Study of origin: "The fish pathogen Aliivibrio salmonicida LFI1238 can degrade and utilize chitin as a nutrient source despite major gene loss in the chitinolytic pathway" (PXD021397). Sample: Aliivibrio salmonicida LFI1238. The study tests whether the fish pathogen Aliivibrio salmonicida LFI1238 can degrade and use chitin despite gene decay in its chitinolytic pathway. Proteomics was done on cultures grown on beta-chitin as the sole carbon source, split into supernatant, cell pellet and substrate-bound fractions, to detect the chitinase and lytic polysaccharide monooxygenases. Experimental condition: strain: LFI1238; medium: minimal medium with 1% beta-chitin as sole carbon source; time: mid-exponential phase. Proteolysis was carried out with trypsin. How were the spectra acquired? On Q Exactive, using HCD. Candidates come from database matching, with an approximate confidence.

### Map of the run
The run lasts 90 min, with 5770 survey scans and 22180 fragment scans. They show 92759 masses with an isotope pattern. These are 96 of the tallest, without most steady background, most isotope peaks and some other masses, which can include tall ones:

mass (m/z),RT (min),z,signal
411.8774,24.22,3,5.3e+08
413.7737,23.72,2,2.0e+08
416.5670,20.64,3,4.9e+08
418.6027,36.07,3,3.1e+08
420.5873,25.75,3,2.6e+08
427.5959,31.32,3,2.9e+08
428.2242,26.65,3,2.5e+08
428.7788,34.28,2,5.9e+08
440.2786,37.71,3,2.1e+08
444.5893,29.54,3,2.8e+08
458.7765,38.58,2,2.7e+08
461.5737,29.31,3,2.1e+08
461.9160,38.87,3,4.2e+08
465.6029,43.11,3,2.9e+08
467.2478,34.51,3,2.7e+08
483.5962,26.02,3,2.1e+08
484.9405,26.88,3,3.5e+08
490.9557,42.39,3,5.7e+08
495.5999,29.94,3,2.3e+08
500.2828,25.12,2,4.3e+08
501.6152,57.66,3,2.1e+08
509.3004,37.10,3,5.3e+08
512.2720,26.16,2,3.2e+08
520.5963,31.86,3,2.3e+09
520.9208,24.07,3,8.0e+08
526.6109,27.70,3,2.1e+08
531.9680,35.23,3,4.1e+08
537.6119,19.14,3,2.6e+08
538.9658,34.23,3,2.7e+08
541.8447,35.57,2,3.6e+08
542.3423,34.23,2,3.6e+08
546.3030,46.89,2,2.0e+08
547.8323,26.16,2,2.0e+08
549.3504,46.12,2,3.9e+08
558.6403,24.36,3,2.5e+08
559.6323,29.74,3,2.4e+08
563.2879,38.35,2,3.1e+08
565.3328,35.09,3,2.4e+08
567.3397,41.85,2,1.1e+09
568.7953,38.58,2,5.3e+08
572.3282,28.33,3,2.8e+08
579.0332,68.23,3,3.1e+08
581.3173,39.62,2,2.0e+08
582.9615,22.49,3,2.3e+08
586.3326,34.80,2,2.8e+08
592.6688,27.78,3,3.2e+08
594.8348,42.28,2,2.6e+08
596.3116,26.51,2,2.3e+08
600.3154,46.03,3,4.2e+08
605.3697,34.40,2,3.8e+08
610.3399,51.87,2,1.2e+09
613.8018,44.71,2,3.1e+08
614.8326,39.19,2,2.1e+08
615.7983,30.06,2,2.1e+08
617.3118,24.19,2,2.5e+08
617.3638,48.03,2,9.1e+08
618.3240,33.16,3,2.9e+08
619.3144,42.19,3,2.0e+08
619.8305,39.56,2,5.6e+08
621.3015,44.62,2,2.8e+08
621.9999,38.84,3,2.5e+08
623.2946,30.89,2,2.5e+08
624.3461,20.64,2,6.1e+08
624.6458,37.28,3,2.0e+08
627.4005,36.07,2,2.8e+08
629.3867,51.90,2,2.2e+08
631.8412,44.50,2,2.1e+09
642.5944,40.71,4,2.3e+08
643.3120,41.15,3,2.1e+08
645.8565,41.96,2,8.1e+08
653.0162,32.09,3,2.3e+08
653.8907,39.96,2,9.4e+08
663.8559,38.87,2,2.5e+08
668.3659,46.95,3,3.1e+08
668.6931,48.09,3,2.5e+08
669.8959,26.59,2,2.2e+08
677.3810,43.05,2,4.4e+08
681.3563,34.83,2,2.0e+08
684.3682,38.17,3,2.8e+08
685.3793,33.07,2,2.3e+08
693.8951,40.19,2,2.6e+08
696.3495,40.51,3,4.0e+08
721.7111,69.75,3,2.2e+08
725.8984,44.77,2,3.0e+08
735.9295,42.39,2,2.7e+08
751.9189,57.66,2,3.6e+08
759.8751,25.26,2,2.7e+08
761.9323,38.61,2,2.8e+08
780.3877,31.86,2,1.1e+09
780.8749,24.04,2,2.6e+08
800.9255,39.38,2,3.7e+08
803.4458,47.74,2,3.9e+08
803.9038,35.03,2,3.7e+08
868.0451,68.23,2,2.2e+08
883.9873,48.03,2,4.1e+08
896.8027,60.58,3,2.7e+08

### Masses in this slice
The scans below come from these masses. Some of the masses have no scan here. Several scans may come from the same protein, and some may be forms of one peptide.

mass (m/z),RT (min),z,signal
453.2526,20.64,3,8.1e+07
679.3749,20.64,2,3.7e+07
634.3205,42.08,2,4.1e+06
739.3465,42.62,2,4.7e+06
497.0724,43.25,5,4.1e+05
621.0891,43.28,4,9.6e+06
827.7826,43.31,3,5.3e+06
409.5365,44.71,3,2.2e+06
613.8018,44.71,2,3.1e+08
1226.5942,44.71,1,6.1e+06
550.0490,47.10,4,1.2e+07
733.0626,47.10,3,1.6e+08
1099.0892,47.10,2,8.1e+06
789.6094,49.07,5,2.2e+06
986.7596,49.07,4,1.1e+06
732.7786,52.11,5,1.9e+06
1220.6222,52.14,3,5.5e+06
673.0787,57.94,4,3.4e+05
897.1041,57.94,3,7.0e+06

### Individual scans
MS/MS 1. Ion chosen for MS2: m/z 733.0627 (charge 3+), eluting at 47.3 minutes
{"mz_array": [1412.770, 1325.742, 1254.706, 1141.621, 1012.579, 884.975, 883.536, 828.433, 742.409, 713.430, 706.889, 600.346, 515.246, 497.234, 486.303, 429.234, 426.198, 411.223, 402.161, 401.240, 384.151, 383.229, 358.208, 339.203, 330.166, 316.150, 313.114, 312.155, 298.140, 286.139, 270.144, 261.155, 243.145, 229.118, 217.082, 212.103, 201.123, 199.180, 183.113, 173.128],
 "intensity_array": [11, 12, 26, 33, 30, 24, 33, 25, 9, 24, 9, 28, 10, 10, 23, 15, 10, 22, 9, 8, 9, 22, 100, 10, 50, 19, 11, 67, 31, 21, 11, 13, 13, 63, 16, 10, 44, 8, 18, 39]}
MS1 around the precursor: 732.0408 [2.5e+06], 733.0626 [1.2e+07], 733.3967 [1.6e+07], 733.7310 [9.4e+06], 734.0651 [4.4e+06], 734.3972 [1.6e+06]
Fragment annotation:
261.155: y3 +GGK
358.208: y4 +P
486.303: y5 +K
600.346: y6 +N
713.430: y7 +L
883.536: y9 +GL
1012.579: y10 +E
1141.621: y11 +E
1254.706: y12 +L
1325.742: y13 +A
1412.770: y14 +S
706.889: y14++
742.409: y15++ +A
828.433: y17++ +GD
884.975: y18++ +L
229.118: b2 +ID
330.166: b3 +T
429.234: b4 +V
243.145: y3-H2O
312.155: b3-H2O
411.223: b4-H2O
201.123: a2
401.240: a4
212.103: int PGG
217.082: int DT
286.139: int LGD
298.140: int DTV-H2O
316.150: int DTV
First choice: IDTVLGDASALEEGLLNKPGGK, probability 0.99

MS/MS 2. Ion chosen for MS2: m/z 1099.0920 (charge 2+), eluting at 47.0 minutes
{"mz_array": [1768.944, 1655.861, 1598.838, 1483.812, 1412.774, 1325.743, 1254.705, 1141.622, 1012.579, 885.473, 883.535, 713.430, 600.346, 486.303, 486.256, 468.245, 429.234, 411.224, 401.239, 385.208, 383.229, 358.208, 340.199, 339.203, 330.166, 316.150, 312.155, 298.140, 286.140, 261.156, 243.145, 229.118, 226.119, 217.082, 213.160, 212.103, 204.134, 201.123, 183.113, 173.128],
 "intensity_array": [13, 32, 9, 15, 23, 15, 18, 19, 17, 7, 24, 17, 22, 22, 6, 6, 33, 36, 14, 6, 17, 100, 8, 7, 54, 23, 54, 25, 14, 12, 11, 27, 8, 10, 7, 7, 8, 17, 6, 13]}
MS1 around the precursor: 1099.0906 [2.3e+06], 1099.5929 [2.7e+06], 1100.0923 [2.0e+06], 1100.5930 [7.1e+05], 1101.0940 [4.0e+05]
The same neutral mass as scan 1, at another charge and at about the same time. Recurring here: that scan's y6, y7, y9, y10, y11, y12, y13 and y14.
Fragment annotation:
204.134: y2 +GK
261.156: y3 +G
358.208: y4 +P
486.303: y5 +K
600.346: y6 +N
713.430: y7 +L
883.535: y9 +GL
1012.579: y10 +E
1141.622: y11 +E
1254.705: y12 +L
1325.743: y13 +A
1412.774: y14 +S
1483.812: y15 +A
1598.838: y16 +D
1655.861: y17 +G
1768.944: y18 +L
229.118: b2 +ID
330.166: b3 +T
429.234: b4 +V
243.145: y3-H2O
340.199: y4-H2O
312.155: b3-H2O
411.224: b4-H2O
201.123: a2
401.239: a4
212.103: int PGG
213.160: int VL
217.082: int DT
286.140: int LGD
298.140: int DTV-H2O
316.150: int DTV
385.208: int VLGD
First choice: IDTVLGDASALEEGLLNKPGGK, probability 0.99

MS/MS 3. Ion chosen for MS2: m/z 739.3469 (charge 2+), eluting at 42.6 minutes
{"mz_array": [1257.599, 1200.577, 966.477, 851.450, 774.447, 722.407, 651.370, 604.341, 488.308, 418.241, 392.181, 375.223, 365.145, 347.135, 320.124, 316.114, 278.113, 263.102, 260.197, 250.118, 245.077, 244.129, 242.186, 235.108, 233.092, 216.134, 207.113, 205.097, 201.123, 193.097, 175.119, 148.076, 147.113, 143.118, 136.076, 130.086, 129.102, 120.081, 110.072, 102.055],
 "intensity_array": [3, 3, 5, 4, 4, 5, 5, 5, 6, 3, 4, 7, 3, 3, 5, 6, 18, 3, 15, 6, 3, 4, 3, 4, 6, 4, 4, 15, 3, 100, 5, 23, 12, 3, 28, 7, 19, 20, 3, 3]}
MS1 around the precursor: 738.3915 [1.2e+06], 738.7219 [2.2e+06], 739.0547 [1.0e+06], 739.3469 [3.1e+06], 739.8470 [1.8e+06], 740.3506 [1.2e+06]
Fragment annotation:
147.113: y1 +K
260.197: y2 +L
375.223: y3 +D
488.308: y4 +L
651.370: y5 +Y
722.407: y6 +A
851.450: y7 +E
966.477: y8 +D
1200.577: y10 +SF
1257.599: y11 +G
278.113: b2 +(cam)-YG
365.145: b3 +S
129.102: y1-H2O
130.086: y1-NH3
242.186: y2-H2O
347.135: b3-H2O
193.097: a1
250.118: a2
207.113: int SF-CO
235.108: int SF
245.077: int DE
263.102: int FD
316.114: int DEA
392.181: int YLD
102.055: imm E
120.081: imm F
136.076: imm Y
First choice: (cam)-YGSFDEAYLDLK, probability 0.85

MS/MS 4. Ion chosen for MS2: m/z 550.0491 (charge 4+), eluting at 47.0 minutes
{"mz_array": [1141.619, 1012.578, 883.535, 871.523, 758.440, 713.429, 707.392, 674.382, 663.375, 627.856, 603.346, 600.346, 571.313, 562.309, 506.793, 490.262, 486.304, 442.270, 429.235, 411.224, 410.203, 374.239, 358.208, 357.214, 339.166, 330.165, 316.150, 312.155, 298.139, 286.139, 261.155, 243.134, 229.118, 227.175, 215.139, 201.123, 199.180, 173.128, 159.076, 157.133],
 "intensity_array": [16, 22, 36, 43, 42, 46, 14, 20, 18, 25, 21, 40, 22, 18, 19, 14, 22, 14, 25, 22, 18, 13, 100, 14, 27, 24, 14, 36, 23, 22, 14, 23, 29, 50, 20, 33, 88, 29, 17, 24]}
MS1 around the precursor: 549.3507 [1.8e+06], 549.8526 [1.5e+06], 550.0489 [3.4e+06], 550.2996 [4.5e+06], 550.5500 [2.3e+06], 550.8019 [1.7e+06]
The same neutral mass as scan 1, at another charge and at about the same time. The peaks in common include scan 1's y3, y4, y5, y6, y7, y9, y10 and y11.
Fragment annotation:
261.155: y3 +GGK
358.208: y4 +P
486.304: y5 +K
600.346: y6 +N
713.429: y7 +L
357.214: y7++
883.535: y9 +GL
442.270: y9++
1012.578: y10 +E
506.793: y10++
1141.619: y11 +E
571.313: y11++
627.856: y12++ +L
663.375: y13++ +A
229.118: b2 +ID
330.165: b3 +T
429.235: b4 +V
562.309: y11-H2O++
312.155: b3-H2O
411.224: b4-H2O
201.123: a2
159.076: int AS
199.180: int LL-CO
215.139: int LE-CO
227.175: int LL
243.134: int LE
286.139: int LGD
298.139: int DTV-H2O
316.150: int DTV
First choice: IDTVLGDASALEEGLLNKPGGK, probability 0.99

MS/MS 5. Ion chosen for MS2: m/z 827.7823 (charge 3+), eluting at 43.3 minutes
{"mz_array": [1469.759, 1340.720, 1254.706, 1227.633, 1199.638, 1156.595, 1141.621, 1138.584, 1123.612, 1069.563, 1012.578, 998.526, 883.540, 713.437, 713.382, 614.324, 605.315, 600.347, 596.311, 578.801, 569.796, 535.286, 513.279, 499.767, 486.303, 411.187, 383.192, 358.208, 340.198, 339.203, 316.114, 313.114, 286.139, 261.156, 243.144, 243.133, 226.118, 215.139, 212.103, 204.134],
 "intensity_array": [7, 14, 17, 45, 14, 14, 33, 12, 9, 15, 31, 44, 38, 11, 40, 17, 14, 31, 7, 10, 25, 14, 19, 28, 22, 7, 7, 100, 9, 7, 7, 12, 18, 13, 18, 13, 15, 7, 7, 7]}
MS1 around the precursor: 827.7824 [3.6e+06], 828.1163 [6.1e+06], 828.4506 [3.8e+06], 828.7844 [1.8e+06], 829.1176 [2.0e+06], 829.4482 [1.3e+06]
Compared with scan 2, the neutral mass is about 284.16 Da heavier. Recurring here: that scan's y4, y5, y6, y7, y9, y10, y11 and y12. Moved by the same mass: scan 2's b2 to 513.279 (b5 here), b3 to 614.324 (b6 here).
Fragment annotation:
204.134: y2 +GK
261.156: y3 +G
358.208: y4 +P
486.303: y5 +K
600.347: y6 +N
713.437: y7 +L
883.540: y9 +GL
1012.578: y10 +E
1141.621: y11 +E
1254.706: y12 +L
513.279: b5
614.324: b6 +T
998.526: b10
499.767: b10++
1069.563: b11 +A
535.286: b11++
1156.595: b12 +S
578.801: b12++
1227.633: b13 +A
1340.720: b14 +L
1469.759: b15 +E
243.144: y3-H2O
340.198: y4-H2O
1123.612: y11-H2O
596.311: b6-H2O
1138.584: b12-H2O
569.796: b12-H2O++
605.315: b13-H2O++
1199.638: a13
212.103: int PGG
215.139: int LE-CO
243.133: int LE
286.139: int LGD
316.114: int EEG
First choice: AGRIDTVLGDASALEEGLLNKPGGK, probability 0.99

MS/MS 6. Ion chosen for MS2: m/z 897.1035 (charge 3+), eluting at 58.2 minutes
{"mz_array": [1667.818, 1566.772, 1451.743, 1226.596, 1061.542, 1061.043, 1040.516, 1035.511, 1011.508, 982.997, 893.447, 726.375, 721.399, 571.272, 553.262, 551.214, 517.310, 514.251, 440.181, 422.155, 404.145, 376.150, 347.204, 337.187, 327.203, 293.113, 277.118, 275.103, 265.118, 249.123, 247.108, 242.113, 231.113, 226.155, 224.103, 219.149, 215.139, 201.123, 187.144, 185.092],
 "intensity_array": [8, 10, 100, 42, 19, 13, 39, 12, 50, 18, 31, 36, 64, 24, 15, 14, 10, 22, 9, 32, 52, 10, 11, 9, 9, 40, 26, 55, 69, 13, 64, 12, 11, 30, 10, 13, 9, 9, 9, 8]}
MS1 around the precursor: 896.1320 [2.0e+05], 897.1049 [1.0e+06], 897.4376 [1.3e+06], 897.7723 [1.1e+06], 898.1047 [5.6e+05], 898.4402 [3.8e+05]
Fragment annotation:
347.204: y3 +ATR
517.310: y5 +GI
721.399: y7 +GF
893.447: y9 +GD
1040.516: y10 +F
1226.596: y11 +W
1451.743: y13 +PK
726.375: y13++
1566.772: y14 +D
1667.818: y15 +T
982.997: y18++ +PSL
1011.508: y19++ +G
1061.043: y20++ +V
293.113: b2 +EY
422.155: b3 +E
275.103: b2-H2O
404.145: b3-H2O
551.214: b4-H2O
265.118: a2
185.092: int PS
187.144: int LT-CO
201.123: int SL
215.139: int LT
224.103: int GPS-H2O
226.155: int PK
242.113: int GPS
249.123: int EF-CO
277.118: int EF
440.181: int YEF
514.251: int PSLTD
1061.542: y20++ M+1
First choice: EYEFVGPSLTDPKWFGDGFGIATR, probability 0.99

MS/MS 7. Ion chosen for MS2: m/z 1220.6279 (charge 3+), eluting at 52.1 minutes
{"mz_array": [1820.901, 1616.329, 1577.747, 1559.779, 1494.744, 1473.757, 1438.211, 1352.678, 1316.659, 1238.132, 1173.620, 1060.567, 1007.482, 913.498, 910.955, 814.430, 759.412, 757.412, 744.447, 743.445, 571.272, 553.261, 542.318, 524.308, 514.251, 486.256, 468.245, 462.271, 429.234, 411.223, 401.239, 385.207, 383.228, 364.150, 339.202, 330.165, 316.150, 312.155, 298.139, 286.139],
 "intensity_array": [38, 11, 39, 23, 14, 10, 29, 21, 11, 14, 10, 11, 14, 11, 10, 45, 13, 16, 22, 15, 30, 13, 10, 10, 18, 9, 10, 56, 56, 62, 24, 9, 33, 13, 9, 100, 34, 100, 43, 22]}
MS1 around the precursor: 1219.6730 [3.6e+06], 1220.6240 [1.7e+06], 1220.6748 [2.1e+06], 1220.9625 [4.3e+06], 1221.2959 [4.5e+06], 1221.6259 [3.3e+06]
Compared with scan 2, the neutral mass is about 1462.69 Da heavier. Recurring here: scan 2's b3 and b4. Moved by the same mass: scan 2's y4 to 1820.901 (y17 here).
Fragment annotation:
757.412: y7
814.430: y8 +G
913.498: y9 +V
1060.567: y10 +F
1352.678: y12 +YE
1820.901: y17
910.955: y17++
1173.620: y22++
1238.132: y23++ +E
1473.757: y28++
1559.779: y30++ +GD
1616.329: y31++ +L
330.165: b3 +IDT
429.234: b4 +V
542.318: b5 +L
312.155: b3-H2O
411.223: b4-H2O
524.308: b5-H2O
401.239: a4
286.139: int LGD
298.139: int DTV-H2O
316.150: int DTV
385.207: int VLGD
514.251: int PSLTD
First choice: IDTVLGDASALEEGLLNKPGGKEYEFVGPSLTDPK, probability 0.90

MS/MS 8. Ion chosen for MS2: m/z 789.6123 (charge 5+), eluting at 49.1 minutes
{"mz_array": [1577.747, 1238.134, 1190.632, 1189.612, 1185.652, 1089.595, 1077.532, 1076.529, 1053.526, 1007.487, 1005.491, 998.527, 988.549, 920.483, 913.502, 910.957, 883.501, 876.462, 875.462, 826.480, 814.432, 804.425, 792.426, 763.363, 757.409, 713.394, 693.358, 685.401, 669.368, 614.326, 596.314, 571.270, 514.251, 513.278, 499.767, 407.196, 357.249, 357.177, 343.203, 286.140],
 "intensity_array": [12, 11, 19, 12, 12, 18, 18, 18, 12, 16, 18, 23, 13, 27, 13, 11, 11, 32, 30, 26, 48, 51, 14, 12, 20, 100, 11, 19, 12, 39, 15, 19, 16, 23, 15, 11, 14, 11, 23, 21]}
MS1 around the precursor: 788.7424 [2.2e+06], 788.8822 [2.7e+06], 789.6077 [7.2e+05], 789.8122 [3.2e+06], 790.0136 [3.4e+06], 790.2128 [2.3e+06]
Compared with scan 7, the neutral mass is about 284.16 Da heavier. Shared peaks include scan 7's y7, y8, y9, y17++ and y23++. Shifted by that mass: that scan's b3 to 614.326 (b6 here), b4 to 713.394 (b7 here), b5 to 826.480 (b8 here).
Fragment annotation:
757.409: y7
814.432: y8 +G
913.502: y9 +V
1189.612: y11 +EF
910.957: y17++
1238.134: y23++
513.278: b5
614.326: b6 +T
713.394: b7 +V
826.480: b8 +L
883.501: b9 +G
998.527: b10 +D
499.767: b10++
596.314: b6-H2O
685.401: a7
286.140: int LGD
357.177: int LGDA
514.251: int PSLTD
First choice: AGRIDTVLGDASALEEGLLNKPGGKEYEFVGPSLTDPK, probability 0.90
Another precursor seems to contribute: IAHLEEVQPSALAELNEIMEK, charge 3, m/z 788.74; its peaks: y3 407.196, b6 693.358, y6 763.363, b7 792.426, b8 920.483, y8 1005.491, y9 1076.529

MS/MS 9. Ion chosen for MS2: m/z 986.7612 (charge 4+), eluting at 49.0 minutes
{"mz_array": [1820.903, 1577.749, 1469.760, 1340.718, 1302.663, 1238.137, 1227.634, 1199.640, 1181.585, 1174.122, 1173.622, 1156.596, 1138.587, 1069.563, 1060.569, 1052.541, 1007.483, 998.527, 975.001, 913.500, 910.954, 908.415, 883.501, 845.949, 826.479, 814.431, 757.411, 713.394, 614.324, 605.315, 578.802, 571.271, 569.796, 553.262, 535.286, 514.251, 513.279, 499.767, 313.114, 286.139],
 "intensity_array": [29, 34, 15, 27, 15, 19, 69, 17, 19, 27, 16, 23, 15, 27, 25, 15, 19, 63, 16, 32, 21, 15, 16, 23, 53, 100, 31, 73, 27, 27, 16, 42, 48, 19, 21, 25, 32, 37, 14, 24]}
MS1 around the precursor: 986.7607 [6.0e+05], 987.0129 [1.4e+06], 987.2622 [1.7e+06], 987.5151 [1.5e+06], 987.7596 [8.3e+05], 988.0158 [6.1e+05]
The same neutral mass as scan 8, in a different charge state and at about the same time. Shared peaks include that scan's b9, b10, b10++, y7, y8, y9, y17++ and y23++.
Fragment annotation:
757.411: y7
814.431: y8 +G
913.500: y9 +V
1060.569: y10 +F
1820.903: y17
910.954: y17++
975.001: y18++ +K
1173.622: y22++
1238.137: y23++ +E
1302.663: y24++ +E
513.279: b5
614.324: b6 +T
713.394: b7 +V
826.479: b8 +L
883.501: b9 +G
998.527: b10 +D
499.767: b10++
1069.563: b11 +A
535.286: b11++
1156.596: b12 +S
578.802: b12++
1227.634: b13 +A
1340.718: b14 +L
1469.760: b15 +E
1052.541: b11-NH3
1138.587: b12-H2O
569.796: b12-H2O++
605.315: b13-H2O++
1199.640: a13
286.139: int LGD
514.251: int PSLTD
1174.122: y22++ M+1
First choice: AGRIDTVLGDASALEEGLLNKPGGKEYEFVGPSLTDPK, probability 0.90

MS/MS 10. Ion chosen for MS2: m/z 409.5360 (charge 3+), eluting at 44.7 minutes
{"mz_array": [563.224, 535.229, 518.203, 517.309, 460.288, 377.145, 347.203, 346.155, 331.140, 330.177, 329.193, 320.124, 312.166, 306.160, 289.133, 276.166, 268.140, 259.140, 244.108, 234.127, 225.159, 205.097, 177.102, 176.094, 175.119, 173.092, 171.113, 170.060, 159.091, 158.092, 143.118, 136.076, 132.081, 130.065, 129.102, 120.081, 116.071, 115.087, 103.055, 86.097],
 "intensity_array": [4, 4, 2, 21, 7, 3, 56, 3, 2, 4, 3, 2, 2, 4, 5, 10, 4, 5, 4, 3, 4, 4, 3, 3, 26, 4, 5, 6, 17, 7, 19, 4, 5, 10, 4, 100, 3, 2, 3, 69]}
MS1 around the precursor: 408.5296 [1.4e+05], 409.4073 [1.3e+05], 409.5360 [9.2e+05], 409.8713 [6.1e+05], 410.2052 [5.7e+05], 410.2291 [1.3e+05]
Fragment annotation:
175.119: y1 +R
276.166: y2 +T
347.203: y3 +A
460.288: y4 +I
517.309: y5 +G
563.224: b5
158.092: y1-NH3
259.140: y2-NH3
329.193: y3-H2O
330.177: y3-NH3
306.160: a2
535.229: a5
143.118: int GI-CO
171.113: int GI
173.092: int AT
177.102: int FG-CO
205.097: int FG
320.124: int FGD
377.145: int FGDG
86.097: imm L/I
120.081: imm F
159.091: imm W
First choice: WFGDGFGIATR, probability 0.99

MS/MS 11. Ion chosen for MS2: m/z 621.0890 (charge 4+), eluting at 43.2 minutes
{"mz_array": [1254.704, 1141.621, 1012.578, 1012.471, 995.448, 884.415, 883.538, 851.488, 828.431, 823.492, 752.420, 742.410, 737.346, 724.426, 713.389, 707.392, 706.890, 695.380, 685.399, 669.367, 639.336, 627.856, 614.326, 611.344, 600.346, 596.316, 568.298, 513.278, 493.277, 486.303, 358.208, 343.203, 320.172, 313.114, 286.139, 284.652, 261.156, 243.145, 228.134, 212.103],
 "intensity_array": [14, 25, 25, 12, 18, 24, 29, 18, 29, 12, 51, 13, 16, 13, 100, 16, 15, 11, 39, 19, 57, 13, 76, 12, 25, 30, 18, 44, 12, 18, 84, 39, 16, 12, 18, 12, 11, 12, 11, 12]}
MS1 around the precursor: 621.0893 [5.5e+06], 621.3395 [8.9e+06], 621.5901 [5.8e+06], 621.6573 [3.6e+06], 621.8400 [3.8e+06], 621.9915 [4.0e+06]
The same neutral mass as scan 5, at another charge and at about the same time. The peaks in common include that scan's y3, y4, y5, y6, y9, y10, y11 and y12.
Fragment annotation:
261.156: y3 +GGK
358.208: y4 +P
486.303: y5 +K
600.346: y6 +N
883.538: y9 +GLL
1012.578: y10 +E
1141.621: y11 +E
1254.704: y12 +L
627.856: y12++
706.890: y14++ +SA
742.410: y15++ +A
513.278: b5
614.326: b6 +T
713.389: b7 +V
243.145: y3-H2O
596.316: b6-H2O
685.399: a7
212.103: int PGG
228.134: int LN
286.139: int LGD
707.392: y14++ M+1
First choice: AGRIDTVLGDASALEEGLLNKPGGK, probability 0.99
Another precursor seems to contribute: RWPQALVQFEDFAQK, charge 3, m/z 621.66; its peaks: y4 493.277, b4 568.298, b5 639.336, y6 737.346, b6 752.420, b7 851.488, y7 884.415, y8 1012.471

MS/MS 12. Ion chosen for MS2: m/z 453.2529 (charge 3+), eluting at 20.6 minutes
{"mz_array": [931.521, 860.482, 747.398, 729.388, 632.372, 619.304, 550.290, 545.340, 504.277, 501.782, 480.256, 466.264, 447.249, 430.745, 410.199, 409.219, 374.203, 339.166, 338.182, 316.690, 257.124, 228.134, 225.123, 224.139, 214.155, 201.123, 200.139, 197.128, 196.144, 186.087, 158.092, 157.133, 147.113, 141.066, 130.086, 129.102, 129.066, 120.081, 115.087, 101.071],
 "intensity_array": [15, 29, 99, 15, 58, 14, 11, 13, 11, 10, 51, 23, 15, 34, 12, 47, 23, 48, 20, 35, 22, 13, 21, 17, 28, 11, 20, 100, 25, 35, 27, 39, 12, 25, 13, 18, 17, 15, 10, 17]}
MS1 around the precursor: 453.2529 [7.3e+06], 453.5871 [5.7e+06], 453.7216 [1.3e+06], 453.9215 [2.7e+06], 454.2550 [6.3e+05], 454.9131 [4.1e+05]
Fragment annotation:
147.113: y1 +K
545.340: y4 +LRE
632.372: y5 +S
316.690: y5++
747.398: y6 +D
374.203: y6++
860.482: y7 +I
430.745: y7++
931.521: y8 +A
466.264: y8++
501.782: y9++ +A
129.102: y1-H2O
130.086: y1-NH3
729.388: y6-H2O
550.290: y10-NH3++
224.139: b2-H2O
225.123: b2-NH3
338.182: b3-H2O
339.166: b3-NH3
409.219: b4-H2O
410.199: b4-NH3
480.256: b5-H2O
101.071: a1
214.155: a2
447.249: precursor-H2O+++
158.092: int NA-CO
186.087: int NA
200.139: int LN-CO
201.123: int SL
228.134: int LN
257.124: int NAA
First choice: QLNAAIDSLREK, probability 0.99

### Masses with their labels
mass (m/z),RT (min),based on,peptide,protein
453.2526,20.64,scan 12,QLNAAIDSLREK,aotJ
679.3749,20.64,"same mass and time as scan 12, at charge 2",QLNAAIDSLREK,aotJ
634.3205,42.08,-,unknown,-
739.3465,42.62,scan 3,(cam)-YGSFDEAYLDLK,aotJ
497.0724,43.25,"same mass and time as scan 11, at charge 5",AGRIDTVLGDASALEEGLLNKPGGK,aotJ
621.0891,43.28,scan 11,AGRIDTVLGDASALEEGLLNKPGGK,aotJ
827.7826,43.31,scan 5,AGRIDTVLGDASALEEGLLNKPGGK,aotJ
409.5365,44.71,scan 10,WFGDGFGIATR,aotJ
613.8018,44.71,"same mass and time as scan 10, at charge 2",WFGDGFGIATR,aotJ
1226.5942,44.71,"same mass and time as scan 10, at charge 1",WFGDGFGIATR,aotJ
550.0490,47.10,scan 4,IDTVLGDASALEEGLLNKPGGK,aotJ
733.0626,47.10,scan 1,IDTVLGDASALEEGLLNKPGGK,aotJ
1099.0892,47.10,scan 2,IDTVLGDASALEEGLLNKPGGK,aotJ
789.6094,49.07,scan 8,AGRIDTVLGDASALEEGLLNKPGGKEYEFVGPSLTDPK,aotJ
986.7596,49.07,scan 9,AGRIDTVLGDASALEEGLLNKPGGKEYEFVGPSLTDPK,aotJ
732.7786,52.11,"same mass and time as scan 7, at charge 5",IDTVLGDASALEEGLLNKPGGKEYEFVGPSLTDPK,aotJ
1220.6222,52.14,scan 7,IDTVLGDASALEEGLLNKPGGKEYEFVGPSLTDPK,aotJ
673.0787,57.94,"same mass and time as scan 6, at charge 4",EYEFVGPSLTDPKWFGDGFGIATR,aotJ
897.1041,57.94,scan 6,EYEFVGPSLTDPKWFGDGFGIATR,aotJ

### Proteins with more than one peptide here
- Scans 1, 2, 3, 4, 5, 6, 7, 8, 9, 10, 11 and 12: 8 peptides of Arginine/ornithine periplasmic binding protein-dependent transporter (aotJ, B6EH61). These scans cover residues 160-220 and 229-240 of its 258 residues.